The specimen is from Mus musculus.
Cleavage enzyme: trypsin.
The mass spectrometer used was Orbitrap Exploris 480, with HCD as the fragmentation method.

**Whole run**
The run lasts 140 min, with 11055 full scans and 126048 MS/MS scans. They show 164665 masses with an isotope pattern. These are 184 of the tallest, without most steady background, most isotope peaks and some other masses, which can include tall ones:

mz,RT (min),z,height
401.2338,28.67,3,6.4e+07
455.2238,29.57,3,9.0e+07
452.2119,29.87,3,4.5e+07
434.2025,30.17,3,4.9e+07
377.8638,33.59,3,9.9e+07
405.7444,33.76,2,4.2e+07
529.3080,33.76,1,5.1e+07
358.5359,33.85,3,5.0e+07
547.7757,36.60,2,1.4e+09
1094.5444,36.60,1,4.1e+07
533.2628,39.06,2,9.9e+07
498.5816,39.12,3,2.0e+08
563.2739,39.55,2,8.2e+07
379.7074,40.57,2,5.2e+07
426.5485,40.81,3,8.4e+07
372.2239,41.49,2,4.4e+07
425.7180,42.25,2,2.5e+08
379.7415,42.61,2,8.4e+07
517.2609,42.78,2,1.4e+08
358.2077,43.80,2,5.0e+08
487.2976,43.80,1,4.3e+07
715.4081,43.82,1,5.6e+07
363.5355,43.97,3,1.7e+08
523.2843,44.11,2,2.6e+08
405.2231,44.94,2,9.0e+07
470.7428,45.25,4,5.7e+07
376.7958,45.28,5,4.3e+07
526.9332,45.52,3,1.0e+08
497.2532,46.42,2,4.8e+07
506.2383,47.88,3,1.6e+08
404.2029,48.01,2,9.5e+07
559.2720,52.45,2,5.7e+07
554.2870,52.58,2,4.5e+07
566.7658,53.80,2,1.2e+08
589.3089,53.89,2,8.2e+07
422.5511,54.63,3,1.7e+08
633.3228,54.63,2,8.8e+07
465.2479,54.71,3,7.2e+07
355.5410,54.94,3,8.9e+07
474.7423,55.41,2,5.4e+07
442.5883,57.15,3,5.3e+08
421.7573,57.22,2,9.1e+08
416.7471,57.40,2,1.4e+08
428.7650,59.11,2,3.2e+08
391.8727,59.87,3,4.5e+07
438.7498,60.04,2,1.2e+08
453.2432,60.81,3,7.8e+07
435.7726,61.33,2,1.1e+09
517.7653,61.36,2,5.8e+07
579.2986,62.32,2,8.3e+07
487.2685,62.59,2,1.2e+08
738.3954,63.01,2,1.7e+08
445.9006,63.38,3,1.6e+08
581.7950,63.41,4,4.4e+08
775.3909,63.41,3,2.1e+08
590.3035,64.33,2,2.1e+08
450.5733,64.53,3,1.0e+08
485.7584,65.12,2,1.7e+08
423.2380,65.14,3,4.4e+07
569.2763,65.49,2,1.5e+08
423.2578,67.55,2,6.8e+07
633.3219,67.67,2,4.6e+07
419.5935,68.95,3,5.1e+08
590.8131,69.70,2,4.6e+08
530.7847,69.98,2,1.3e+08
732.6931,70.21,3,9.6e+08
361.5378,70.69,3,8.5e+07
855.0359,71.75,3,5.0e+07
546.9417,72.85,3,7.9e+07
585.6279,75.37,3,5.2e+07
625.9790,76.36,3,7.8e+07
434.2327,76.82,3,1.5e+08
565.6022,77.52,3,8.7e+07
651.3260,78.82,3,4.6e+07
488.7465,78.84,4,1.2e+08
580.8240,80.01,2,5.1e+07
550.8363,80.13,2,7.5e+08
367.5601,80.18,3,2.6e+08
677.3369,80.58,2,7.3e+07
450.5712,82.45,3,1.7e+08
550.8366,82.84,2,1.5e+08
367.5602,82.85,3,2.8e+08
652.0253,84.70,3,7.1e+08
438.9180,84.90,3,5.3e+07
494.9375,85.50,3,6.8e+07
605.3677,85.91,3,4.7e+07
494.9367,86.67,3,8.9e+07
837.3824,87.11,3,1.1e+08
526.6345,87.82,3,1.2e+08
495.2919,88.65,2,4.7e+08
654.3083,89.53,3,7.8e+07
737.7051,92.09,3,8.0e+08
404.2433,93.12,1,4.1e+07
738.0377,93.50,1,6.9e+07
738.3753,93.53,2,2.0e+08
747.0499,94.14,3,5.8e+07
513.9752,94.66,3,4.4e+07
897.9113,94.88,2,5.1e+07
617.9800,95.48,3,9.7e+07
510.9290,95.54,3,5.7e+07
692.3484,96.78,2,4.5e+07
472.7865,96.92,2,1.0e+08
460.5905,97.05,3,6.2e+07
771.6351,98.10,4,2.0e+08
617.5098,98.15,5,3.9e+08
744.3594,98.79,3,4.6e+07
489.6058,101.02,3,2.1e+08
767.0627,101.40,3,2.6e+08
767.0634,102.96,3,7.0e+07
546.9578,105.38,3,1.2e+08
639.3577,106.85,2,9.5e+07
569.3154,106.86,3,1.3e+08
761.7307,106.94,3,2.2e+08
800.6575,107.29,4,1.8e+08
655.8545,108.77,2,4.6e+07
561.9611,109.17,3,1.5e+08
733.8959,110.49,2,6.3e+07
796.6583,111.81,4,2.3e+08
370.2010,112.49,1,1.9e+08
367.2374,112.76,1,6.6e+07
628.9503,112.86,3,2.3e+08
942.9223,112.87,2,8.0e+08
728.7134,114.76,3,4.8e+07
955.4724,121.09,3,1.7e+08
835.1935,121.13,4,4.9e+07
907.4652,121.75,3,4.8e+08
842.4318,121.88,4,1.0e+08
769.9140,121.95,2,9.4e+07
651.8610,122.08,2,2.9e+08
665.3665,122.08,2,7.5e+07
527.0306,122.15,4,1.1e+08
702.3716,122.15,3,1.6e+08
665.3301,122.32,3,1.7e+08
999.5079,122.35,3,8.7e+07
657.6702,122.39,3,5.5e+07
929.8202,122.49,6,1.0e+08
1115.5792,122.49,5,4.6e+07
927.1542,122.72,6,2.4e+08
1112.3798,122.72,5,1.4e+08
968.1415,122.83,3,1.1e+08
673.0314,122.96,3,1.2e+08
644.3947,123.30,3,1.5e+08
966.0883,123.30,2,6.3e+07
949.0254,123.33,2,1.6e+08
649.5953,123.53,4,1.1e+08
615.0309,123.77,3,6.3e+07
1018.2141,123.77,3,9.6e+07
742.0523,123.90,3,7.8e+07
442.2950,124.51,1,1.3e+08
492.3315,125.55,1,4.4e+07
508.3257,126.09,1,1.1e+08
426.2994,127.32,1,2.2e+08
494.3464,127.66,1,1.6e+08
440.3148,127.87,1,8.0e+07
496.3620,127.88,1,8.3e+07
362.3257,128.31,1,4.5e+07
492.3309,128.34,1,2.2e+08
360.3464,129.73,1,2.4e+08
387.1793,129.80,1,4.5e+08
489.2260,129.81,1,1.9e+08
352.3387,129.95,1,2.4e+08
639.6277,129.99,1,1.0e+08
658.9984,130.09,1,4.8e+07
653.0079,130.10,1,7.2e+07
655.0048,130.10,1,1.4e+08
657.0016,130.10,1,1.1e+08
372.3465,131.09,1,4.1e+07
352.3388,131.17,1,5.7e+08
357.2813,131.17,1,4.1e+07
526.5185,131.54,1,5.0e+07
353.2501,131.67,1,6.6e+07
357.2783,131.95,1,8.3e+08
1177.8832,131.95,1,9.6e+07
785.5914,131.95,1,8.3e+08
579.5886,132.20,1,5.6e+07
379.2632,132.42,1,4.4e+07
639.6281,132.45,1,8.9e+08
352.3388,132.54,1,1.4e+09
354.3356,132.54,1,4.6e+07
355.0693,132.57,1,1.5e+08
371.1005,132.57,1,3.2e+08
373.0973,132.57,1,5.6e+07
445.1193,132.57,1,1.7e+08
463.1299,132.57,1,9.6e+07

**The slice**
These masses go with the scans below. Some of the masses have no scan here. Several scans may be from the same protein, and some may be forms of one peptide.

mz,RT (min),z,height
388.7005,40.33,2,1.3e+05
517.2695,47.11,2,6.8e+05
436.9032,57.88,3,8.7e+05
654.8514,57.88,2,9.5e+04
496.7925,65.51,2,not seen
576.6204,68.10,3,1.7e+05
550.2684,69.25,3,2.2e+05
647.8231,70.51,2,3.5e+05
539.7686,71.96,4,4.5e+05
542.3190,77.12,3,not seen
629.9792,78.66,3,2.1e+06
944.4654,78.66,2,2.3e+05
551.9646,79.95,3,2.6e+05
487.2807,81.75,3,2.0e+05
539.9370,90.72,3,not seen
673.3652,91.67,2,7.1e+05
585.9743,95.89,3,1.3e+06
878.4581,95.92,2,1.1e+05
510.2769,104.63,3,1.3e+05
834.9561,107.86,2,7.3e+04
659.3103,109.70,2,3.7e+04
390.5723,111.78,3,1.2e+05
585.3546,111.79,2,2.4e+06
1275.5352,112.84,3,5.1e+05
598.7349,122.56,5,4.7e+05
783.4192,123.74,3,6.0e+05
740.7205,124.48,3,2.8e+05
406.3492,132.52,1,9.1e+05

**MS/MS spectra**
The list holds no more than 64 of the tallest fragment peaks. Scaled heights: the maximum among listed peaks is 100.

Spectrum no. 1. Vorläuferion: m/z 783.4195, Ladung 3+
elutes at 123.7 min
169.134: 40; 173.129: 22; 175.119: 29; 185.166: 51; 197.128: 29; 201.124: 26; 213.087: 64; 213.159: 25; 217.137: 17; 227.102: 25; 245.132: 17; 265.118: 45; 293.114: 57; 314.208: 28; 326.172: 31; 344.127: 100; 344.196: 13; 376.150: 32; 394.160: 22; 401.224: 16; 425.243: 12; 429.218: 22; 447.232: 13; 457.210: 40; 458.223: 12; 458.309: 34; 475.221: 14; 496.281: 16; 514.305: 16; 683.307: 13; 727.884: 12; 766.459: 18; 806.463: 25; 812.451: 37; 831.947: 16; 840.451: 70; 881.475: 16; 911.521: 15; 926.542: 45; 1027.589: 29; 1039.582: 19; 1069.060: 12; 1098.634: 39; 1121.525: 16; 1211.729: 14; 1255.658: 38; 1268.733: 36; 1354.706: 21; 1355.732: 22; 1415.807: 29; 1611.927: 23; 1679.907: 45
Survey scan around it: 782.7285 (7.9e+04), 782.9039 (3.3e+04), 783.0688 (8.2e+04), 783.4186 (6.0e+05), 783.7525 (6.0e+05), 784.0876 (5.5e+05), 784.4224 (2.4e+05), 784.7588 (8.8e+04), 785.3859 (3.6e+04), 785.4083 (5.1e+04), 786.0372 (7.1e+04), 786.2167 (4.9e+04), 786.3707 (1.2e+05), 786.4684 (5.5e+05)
Peak labels:
y7	812.451
y8 +V	911.521
y9 +Q	1039.582
y11 +SE	1255.658
y12 +V	1354.706
y15 +PEV	1679.907
y15++	840.451
b2 +LV	213.159
b4 +PD	425.243
y15-NH3++	831.947
a2	185.166
PEV internal	326.172
PDM internal	344.127
PDMI internal	457.210
PDMIPE internal	683.307
Sequences that fit:
1. LVPDMIPEVVSEQVSSYLSKK, high

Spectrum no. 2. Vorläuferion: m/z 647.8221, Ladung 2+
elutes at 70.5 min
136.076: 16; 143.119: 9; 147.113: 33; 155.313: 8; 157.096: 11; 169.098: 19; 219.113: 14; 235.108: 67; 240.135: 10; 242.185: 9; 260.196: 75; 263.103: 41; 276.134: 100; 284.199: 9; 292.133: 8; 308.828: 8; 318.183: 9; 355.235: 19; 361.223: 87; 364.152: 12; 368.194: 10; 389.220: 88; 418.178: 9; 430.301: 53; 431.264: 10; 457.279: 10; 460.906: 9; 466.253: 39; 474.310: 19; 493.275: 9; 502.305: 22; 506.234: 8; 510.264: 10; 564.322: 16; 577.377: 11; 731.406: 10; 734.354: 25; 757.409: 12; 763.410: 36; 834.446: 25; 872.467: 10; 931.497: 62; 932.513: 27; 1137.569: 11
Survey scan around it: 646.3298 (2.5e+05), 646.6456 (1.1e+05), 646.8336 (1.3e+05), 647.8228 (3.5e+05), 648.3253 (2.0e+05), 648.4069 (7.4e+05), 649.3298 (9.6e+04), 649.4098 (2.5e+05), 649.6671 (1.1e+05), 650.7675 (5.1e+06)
Peak labels:
y1 +K	147.113
y4 +AFQ	493.275
y5 +A	564.322
y7 +AQ	763.410
y8 +A	834.446
y9 +P	931.497
y9++	466.253
b2 +DF	263.103
b3 +T	364.152
a2	235.108
PAA internal	240.135
PAAQ internal	368.194
PAAQAA internal	510.264
Sequences that fit:
1. DFTPAAQAAFQK, very high

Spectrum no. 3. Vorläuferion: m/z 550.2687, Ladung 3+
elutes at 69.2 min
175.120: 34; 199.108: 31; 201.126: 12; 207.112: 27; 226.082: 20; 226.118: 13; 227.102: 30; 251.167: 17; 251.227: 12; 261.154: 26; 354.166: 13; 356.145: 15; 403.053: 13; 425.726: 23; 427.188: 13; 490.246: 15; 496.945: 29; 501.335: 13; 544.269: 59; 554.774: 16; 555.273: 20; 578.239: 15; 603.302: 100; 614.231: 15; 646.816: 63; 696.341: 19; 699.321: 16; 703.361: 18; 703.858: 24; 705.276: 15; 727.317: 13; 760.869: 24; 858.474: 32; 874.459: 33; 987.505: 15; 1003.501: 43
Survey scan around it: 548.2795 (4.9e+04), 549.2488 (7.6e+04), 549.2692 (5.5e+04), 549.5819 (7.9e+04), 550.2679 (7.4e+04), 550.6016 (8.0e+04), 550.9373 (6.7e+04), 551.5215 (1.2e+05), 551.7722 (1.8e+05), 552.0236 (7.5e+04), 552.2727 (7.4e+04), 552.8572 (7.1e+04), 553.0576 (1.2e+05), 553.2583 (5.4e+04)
Peak labels:
y1 +R	175.120
y4 +LGR	501.335
y4++	251.167
y7++ +AYD	425.726
y8++ +E	490.246
y9++ +E	554.774
y10++ +P	603.302
y11++ +S	646.816
y12++ +L	703.361
y13++ +D	760.869
b2-H2O	226.082
b4-NH3	427.188
p-H2O+++	544.269
PE-CO internal	199.108
LS internal	201.126
PE internal	227.102
PEE internal	356.145
PEEAYD internal	705.276
y9++ isotope	555.273
y12++ isotope	703.858
Sequences that fit:
1. QDLSPEEAYDLGRR, very high

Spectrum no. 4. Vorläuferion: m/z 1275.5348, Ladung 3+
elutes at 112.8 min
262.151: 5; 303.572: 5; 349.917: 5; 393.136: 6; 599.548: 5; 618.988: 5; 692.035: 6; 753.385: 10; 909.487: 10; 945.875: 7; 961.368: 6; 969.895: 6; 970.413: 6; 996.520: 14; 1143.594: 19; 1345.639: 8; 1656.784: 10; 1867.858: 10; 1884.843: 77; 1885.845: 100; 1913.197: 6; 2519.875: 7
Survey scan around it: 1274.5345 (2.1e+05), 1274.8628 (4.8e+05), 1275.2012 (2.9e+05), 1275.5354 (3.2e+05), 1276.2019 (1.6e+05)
Peak labels: no assignments
Sequences that fit: none found

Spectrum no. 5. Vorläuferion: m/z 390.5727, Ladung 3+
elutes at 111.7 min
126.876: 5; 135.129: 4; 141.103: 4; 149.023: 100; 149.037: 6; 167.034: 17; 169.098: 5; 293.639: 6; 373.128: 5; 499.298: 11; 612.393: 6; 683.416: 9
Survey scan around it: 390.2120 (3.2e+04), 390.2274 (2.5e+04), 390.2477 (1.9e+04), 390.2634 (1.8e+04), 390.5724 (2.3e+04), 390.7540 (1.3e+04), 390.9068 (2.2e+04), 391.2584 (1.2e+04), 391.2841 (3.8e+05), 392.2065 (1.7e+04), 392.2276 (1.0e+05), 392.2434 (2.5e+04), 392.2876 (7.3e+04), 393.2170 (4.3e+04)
Peak labels:
y4	499.298
y5 +I	612.393
y6 +A	683.416
Sequences that fit:
1. YLLPAILNPR, high

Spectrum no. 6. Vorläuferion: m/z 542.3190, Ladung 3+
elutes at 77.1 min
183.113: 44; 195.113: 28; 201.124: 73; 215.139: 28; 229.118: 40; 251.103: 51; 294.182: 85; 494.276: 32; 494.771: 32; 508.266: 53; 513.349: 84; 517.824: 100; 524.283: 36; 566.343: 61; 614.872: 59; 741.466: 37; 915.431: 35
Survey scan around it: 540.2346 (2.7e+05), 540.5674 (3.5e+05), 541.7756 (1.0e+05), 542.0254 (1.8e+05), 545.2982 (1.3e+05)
Peak labels:
y4	513.349
y6 +EV	741.466
y9++ +PPV	517.824
y10++ +P	566.343
y11++ +P	614.872
b2 +EV	229.118
a2	201.124
PP internal	195.113
PPV internal	294.182
Sequences that fit:
1. EVAPPPPPVEVPIRK, high

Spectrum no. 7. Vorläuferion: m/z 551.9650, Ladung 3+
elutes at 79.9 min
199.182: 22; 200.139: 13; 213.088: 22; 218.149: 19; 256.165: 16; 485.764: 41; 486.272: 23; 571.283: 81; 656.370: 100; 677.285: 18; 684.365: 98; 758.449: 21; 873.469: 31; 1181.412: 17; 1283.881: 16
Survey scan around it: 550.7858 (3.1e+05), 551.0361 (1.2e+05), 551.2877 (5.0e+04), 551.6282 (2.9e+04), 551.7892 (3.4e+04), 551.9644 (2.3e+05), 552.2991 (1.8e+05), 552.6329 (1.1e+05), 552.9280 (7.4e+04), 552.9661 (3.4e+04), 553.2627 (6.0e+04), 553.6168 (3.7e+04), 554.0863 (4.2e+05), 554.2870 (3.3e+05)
Peak labels:
y2 +AK	218.149
y8	758.449
y9 +D	873.469
y10++ +P	485.764
b5	571.283
b6 +I	684.365
y2-H2O	200.139
a6	656.370
PD internal	213.088
AAL internal	256.165
Sequences that fit:
1. ERDLGIPDGEAALVAK, high

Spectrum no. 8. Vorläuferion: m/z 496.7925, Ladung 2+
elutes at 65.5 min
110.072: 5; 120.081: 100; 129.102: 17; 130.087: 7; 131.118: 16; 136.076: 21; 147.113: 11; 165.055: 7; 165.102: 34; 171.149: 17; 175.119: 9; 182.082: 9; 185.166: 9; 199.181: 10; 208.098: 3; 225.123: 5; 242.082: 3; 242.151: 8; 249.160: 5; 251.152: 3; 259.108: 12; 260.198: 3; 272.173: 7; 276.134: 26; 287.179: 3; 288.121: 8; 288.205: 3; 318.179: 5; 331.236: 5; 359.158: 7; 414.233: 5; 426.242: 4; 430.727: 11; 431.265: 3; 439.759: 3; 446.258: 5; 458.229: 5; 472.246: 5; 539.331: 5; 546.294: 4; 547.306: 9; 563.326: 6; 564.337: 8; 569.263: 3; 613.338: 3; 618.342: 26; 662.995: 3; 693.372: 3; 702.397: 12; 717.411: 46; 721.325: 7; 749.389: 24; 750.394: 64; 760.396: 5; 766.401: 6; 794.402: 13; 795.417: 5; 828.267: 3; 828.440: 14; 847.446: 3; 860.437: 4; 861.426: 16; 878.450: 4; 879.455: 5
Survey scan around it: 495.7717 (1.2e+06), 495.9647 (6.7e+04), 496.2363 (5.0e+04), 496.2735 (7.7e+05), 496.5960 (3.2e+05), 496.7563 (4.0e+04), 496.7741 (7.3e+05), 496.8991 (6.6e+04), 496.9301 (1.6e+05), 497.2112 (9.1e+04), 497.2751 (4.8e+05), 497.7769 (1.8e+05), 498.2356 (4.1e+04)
Peak labels: no assignments
Sequences that fit: unidentified

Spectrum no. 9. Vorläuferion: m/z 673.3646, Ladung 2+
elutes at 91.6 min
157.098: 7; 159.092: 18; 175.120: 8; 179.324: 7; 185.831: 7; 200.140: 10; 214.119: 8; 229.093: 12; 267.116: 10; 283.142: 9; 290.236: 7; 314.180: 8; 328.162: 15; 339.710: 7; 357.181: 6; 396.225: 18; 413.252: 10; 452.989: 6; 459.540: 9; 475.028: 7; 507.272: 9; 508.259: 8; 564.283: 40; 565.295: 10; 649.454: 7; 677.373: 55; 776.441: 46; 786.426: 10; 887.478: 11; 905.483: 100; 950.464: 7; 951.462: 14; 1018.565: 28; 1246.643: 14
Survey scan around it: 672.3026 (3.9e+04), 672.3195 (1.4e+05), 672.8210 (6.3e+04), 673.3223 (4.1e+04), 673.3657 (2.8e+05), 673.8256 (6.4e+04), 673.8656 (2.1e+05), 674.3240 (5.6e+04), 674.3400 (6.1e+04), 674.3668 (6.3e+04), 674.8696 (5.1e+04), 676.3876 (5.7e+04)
Peak labels:
y1 +R	175.120
y4 +FNA	507.272
y5 +G	564.283
y6 +L	677.373
y7 +V	776.441
y8 +E	905.483
y9 +I	1018.565
y12 +GGN	1246.643
b2 +VG	157.098
b3 +G	214.119
b4 +N	328.162
y8-H2O	887.478
GGN internal	229.093
Sequences that fit:
1. VGGNIEVLGFNAR, very high

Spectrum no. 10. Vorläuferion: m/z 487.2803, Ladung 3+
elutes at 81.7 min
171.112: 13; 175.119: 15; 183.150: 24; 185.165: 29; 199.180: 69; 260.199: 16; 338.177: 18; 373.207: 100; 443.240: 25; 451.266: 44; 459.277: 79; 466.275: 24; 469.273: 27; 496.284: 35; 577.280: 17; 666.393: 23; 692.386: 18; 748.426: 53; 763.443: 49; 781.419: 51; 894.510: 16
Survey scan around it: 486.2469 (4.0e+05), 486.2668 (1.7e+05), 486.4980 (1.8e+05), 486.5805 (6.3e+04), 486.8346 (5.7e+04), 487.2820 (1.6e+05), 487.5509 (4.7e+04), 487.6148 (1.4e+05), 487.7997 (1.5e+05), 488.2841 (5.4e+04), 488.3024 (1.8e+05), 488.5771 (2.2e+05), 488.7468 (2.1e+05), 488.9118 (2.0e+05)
Peak labels:
y3 +YRK	466.275
y5 +SI	666.393
y6 +D	781.419
y7 +L	894.510
y8++ +P	496.284
b4	469.273
b3-H2O	338.177
b4-H2O	451.266
Sequences that fit:
1. QQVLPLDSIYRK, high

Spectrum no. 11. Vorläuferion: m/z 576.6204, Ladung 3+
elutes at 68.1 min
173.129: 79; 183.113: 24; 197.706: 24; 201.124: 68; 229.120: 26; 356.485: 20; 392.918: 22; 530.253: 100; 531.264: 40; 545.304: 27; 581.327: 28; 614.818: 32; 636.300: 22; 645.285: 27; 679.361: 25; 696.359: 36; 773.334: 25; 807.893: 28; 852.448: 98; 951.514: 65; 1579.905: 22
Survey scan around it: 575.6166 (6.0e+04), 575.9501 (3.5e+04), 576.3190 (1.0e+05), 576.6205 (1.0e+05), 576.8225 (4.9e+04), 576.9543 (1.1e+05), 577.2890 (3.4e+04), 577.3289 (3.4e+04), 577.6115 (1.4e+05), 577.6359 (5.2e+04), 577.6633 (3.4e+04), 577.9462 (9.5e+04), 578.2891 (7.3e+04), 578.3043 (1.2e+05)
Peak labels:
y4	530.253
y5 +D	645.285
y6 +Q	773.334
y13++	807.893
b2 +ID	229.120
b6-H2O	696.359
a2	201.124
Sequences that fit:
1. IDLDKELQQDPEER, high

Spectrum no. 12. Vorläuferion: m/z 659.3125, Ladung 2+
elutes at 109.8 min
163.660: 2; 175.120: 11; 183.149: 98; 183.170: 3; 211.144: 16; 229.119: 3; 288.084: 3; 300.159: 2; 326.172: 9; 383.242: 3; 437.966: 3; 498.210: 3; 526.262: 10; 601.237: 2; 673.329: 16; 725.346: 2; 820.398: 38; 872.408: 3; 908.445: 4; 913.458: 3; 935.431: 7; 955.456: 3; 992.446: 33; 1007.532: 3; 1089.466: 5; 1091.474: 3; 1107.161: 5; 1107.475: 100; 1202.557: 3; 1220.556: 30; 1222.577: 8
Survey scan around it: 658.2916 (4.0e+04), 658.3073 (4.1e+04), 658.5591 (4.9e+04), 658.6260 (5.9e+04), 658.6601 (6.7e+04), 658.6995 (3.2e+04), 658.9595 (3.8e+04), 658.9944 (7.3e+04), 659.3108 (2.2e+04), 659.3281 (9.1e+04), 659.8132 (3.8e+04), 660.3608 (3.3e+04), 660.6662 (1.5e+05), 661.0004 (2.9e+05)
Peak labels:
y1 +R	175.120
y4 +SYT	526.262
y5 +F	673.329
y6 +F	820.398
y7 +D	935.431
y8 +G	992.446
y9 +D	1107.475
y10 +I	1220.556
b2 +PI	211.144
b3 +D	326.172
y9-H2O	1089.466
y10-H2O	1202.557
a2	183.149
ID internal	229.119
DGD internal	288.084
Sequences that fit:
1. PIDGDFFSYTR, high

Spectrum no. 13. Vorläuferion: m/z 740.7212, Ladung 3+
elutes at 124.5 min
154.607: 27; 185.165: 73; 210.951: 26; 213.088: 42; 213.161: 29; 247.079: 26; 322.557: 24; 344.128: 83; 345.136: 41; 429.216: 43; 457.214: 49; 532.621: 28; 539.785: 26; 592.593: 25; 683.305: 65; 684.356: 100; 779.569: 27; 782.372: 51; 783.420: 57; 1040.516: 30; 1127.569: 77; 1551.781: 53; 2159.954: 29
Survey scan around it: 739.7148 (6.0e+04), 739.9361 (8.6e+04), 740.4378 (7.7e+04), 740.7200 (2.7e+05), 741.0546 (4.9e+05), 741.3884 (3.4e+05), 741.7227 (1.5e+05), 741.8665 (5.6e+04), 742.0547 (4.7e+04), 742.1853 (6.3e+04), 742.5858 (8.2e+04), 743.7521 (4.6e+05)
Compared with scan 1, the neutral mass is about 128.09 Da lighter. Recurring here: that scan's b2. Moved by the same mass: scan 1's y7 to 684.356 (y6 here), y8 to 783.420 (y7 here), y11 to 1127.569 (y10 here), y15 to 1551.781 (y14 here).
Peak labels:
y6	684.356
y7 +V	783.420
y9 +EQ	1040.516
y10 +S	1127.569
y14	1551.781
b2 +LV	213.161
a2	185.165
PD internal	213.088
PDM internal	344.128
PDMI internal	457.214
PDMIPE internal	683.305
Sequences that fit:
1. LVPDMIPEVVSEQVSSYLSK, high

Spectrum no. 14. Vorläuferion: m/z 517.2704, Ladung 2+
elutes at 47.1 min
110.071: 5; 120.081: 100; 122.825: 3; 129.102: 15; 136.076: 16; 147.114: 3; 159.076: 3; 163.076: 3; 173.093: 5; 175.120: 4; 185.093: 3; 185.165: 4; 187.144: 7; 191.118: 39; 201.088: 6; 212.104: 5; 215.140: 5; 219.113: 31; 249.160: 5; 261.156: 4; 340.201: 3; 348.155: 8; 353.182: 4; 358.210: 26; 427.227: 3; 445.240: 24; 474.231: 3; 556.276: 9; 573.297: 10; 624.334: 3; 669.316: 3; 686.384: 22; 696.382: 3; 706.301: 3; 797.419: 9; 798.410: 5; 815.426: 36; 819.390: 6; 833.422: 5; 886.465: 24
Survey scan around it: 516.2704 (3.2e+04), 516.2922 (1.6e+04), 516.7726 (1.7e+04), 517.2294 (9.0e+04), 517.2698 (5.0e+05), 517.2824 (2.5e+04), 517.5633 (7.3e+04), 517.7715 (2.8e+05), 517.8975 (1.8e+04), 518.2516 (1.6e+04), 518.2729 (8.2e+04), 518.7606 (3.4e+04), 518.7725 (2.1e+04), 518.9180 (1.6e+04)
Peak labels:
y1 +K	147.114
y2 +N	261.156
y3 +P	358.210
y4 +S	445.240
y5 +Q	573.297
y6 +L	686.384
y7 +E	815.426
y8 +A	886.465
b2 +FA	219.113
b3 +E	348.155
y1-H2O	129.102
y3-H2O	340.201
y4-H2O	427.227
y5-NH3	556.276
y7-H2O	797.419
a2	191.118
AE-CO internal	173.093
SP internal	185.093
AE internal	201.088
PN internal	212.104
Imm-F	120.081
Sequences that fit:
1. FAELQSPNK, very high

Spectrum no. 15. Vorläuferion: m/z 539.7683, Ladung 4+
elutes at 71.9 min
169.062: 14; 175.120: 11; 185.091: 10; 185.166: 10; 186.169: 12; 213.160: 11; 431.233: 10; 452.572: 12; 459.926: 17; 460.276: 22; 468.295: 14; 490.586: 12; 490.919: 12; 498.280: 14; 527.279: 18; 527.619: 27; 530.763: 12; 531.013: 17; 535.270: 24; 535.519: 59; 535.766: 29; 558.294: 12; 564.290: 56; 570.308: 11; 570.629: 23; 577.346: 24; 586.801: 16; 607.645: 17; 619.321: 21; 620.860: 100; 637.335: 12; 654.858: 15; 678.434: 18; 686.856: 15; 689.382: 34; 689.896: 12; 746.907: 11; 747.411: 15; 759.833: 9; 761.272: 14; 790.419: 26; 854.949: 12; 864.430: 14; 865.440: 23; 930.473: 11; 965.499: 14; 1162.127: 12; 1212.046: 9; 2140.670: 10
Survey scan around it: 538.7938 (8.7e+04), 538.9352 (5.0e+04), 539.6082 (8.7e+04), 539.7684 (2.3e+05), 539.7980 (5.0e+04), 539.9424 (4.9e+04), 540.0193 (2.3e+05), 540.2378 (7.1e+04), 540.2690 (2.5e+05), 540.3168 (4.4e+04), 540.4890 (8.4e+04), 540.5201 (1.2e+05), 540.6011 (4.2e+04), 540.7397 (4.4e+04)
Peak labels:
y1 +R	175.120
y4 +PVP	468.295
y6 +PL	678.434
y10++	577.346
y11++ +S	620.860
y12++ +H	689.382
y12+++	459.926
y13++ +D	746.907
y13+++	498.280
y14++ +S	790.419
y14+++	527.279
y15++ +E	854.949
y15+++	570.308
y16+++ +F	619.321
b2-NH3	169.062
b7-H2O	761.272
p-H2O++++	535.270
p-NH3++++	535.519
y14+++ isotope	527.619
p-NH3++++ isotope	535.766
y13++ isotope	747.411
Sequences that fit:
1. QGDFESDHSGYVRPLPVPR, very high

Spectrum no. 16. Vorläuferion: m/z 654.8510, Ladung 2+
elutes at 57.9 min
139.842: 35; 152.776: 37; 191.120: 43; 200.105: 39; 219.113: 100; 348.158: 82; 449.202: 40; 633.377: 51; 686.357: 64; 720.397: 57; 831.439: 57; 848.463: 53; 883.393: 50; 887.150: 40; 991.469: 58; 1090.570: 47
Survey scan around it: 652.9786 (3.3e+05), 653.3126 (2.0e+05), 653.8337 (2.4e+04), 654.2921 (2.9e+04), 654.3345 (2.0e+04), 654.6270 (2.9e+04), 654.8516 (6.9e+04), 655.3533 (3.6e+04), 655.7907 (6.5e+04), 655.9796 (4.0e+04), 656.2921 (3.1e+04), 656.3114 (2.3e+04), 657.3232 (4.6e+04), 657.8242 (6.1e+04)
Against scan 14, this peptide measures about 275.16 Da heavier. The peaks in common include that scan's b2 and b3. Moved by the same mass: that scan's y3 to 633.377 (y5 here), y4 to 720.397 (y6 here), y5 to 848.463 (y7 here), y7 to 1090.570 (y9 here).
Peak labels:
y5	633.377
y6 +S	720.397
y7 +Q	848.463
y9 +EL	1090.570
b2 +FA	219.113
b3 +E	348.158
y7-NH3	831.439
a2	191.120
Sequences that fit:
1. FAELQSPNKFK, very high

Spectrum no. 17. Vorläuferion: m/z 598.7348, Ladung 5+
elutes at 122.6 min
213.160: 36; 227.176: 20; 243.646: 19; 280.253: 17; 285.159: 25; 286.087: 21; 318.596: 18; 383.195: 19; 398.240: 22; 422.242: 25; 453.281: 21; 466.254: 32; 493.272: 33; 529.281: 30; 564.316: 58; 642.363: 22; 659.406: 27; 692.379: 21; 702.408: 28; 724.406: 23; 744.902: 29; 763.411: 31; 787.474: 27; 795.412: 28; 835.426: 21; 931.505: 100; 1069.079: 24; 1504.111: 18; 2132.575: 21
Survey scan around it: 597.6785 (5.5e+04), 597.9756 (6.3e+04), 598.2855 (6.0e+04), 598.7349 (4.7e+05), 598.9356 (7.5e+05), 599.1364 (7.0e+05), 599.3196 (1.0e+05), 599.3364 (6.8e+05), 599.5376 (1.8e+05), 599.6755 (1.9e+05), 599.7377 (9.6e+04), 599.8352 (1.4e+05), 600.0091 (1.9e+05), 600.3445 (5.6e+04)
Relative to scan 2, this peptide measures about 1695.01 Da heavier. Shared peaks include scan 2's y4, y5, y7, y9 and y9++.
Peak labels:
y3 +FQK	422.242
y4 +A	493.272
y5 +A	564.316
y6 +Q	692.379
y7 +A	763.411
y9 +PA	931.505
y9++	466.254
b2 +LL	227.176
b4 +GN	398.240
b5 +M	529.281
b6 +I	642.363
b7-NH3	724.406
IV internal	213.160
LGN internal	285.159
Sequences that fit:
1. LLGNMIVIVLGHHLGKDFTPAAQAAFQK, high

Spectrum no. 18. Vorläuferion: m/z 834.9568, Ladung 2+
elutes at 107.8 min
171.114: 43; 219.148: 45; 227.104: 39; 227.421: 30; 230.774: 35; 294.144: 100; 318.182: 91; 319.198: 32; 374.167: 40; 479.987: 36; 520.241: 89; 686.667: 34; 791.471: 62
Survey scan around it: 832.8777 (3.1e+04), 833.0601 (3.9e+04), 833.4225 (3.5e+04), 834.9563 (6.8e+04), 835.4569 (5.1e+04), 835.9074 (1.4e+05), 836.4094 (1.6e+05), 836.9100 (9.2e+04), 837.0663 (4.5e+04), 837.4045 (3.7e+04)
Peak labels:
y3 +ATK	319.198
y7	791.471
b2 +GI	171.114
b3 +F	318.182
Sequences that fit:
1. GIFVQSVM(ox)PYLVATK, high

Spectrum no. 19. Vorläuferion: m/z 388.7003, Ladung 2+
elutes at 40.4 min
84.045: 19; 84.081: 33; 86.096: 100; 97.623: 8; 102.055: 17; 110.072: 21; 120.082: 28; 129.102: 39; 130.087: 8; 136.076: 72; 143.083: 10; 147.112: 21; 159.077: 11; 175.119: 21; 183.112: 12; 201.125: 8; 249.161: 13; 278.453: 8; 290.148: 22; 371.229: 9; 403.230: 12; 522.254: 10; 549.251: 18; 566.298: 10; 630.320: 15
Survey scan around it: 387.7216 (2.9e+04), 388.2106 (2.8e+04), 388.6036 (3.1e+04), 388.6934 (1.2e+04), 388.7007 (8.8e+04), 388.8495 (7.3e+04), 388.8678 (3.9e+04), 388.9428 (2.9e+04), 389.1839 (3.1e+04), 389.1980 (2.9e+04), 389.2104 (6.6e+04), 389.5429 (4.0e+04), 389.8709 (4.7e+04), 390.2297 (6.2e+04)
Peak labels: no assignments
Sequences that fit: not identified

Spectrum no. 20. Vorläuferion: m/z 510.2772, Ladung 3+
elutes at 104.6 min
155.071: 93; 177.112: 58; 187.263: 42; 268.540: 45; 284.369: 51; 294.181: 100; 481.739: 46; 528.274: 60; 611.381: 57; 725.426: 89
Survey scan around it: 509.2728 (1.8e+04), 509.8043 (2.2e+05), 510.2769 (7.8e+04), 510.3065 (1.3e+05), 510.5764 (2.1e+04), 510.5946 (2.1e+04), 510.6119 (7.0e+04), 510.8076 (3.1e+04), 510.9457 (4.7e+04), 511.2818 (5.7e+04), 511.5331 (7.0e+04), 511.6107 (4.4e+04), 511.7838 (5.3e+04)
Peak labels:
y2 +FK	294.181
y4 +AY	528.274
b5	611.381
b6 +N	725.426
Sequences that fit:
1. LIRVENFEAYFK, high

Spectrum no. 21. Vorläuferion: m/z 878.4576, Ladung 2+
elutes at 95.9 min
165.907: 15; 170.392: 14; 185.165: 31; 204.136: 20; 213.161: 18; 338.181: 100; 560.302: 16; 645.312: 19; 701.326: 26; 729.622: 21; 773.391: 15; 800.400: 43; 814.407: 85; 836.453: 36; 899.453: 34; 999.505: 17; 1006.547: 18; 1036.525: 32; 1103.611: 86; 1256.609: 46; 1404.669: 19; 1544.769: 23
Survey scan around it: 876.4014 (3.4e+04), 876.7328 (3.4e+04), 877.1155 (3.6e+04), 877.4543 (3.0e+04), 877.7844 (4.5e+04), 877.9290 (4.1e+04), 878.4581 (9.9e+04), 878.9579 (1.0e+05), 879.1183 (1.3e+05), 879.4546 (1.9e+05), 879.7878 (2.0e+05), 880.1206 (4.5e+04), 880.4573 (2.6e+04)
Peak labels:
y2 +YR	338.181
y5 +TFD	701.326
y6 +V	800.400
y7 +V	899.453
y8 +H	1036.525
y10 +GY	1256.609
b2 +VL	213.161
a2	185.165
Sequences that fit:
1. VLSSLGYHVVTFDYR, very high

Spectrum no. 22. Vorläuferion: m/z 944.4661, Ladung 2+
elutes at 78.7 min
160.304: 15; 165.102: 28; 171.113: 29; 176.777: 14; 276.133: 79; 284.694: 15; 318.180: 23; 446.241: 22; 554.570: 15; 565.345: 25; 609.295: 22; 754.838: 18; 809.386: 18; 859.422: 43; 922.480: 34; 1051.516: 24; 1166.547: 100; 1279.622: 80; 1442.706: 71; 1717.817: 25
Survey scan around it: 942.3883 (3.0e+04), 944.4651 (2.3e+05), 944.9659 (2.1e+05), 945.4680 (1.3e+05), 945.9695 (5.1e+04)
Peak labels:
y4	565.345
y7 +NQD	922.480
y8 +E	1051.516
y9 +D	1166.547
y10 +I	1279.622
y11 +Y	1442.706
y13 +FQ	1717.817
y13++	859.422
b2 +AV	171.113
b3 +F	318.180
b4 +Q	446.241
b5 +Y	609.295
FQ internal	276.133
Sequences that fit:
1. AVFQYIDENQDRYVK, very high

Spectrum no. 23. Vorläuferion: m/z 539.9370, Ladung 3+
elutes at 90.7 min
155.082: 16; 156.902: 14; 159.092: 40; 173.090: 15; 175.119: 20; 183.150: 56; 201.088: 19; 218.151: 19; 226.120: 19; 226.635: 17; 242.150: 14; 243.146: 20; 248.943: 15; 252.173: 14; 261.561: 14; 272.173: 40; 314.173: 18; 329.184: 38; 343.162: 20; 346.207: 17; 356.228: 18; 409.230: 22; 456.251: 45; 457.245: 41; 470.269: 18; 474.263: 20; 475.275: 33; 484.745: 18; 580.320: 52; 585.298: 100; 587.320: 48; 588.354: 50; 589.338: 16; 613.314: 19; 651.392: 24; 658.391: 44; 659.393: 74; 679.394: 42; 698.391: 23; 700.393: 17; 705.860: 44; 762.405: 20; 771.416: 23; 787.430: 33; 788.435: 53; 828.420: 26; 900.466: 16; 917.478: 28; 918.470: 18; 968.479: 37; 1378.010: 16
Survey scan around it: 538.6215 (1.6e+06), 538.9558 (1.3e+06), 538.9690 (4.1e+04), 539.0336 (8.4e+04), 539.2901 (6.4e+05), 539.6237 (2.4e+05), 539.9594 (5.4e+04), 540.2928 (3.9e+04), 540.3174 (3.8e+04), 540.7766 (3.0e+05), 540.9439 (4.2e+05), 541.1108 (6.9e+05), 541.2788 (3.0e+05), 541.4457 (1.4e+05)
Peak labels: no assignments
Sequences that fit: unknown
A peptide near this m/z would explain some peaks: NKLNDLEEALQQAK (3+), giving y2 218.151, b2 243.146, y3 346.207, b3 356.228, b4 470.269, y4 474.263, b5 585.298, y6 658.391, y7 787.430

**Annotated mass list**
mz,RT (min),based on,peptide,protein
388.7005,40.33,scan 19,no label,-
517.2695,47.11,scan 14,FAELQSPNK,Cndp2
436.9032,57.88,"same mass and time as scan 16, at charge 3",FAELQSPNKFK,Cndp2
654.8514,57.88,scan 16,FAELQSPNKFK,Cndp2
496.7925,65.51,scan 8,no label,-
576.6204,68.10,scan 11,IDLDKELQQDPEER,Ppp4r1
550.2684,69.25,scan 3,QDLSPEEAYDLGRR,Psmb8
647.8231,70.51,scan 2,DFTPAAQAAFQK,Hbb-bs (or a close relative)
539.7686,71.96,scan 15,QGDFESDHSGYVRPLPVPR,Smchd1
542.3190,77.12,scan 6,EVAPPPPPVEVPIRK,Chd4
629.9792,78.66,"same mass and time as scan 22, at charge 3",AVFQYIDENQDRYVK,Cndp2
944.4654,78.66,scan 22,AVFQYIDENQDRYVK,Cndp2
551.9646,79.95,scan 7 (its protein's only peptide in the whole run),ERDLGIPDGEAALVAK,Kank2 (rests on one peptide)
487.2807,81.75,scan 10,QQVLPLDSIYRK,Smchd1
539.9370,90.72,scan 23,no label,-
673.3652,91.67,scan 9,VGGNIEVLGFNAR,Chd4 (or a close relative)
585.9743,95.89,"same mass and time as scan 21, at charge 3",VLSSLGYHVVTFDYR,Abhd12
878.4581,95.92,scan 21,VLSSLGYHVVTFDYR,Abhd12
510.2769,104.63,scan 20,LIRVENFEAYFK,Ptprj
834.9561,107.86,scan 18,GIFVQSVM(ox)PYLVATK,Hsd17b12
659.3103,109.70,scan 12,PIDGDFFSYTR,Aldh2
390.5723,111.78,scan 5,YLLPAILNPR,Vwa5a
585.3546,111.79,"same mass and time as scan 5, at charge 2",YLLPAILNPR,Vwa5a
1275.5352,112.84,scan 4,no label,-
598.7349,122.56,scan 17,LLGNMIVIVLGHHLGKDFTPAAQAAFQK,Hbb-bs
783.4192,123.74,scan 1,LVPDMIPEVVSEQVSSYLSKK,Cndp2
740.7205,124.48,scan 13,LVPDMIPEVVSEQVSSYLSK,Cndp2
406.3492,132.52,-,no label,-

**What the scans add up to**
- Scans 1, 13, 14, 16 and 22: 5 peptides of Cytosolic non-specific dipeptidase (Cndp2, Q9D1A2). These scans cover residues 6-20 and 344-375 of its 475 residues.
- Scans 2 and 17: 2 peptides of Beta-globin (Hbb-bs, A8DUK4). These scans cover residues 106-133 of its 147 residues. 1 of the peptides could also come from a close relative.
- Scans 6 and 9: 2 peptides of Chromodomain-helicase-DNA-binding protein 4 (Chd4, Q6PDQ2). These scans cover residues 238-252 and 1400-1412 of its 1915 residues. 1 of the peptides could also come from a close relative.
- Scans 10 and 15: 2 peptides of Structural maintenance of chromosomes flexible hinge domain-containing protein 1 (Smchd1, Q6P5D8). These scans cover residues 208-226 and 1772-1783 of its 2007 residues.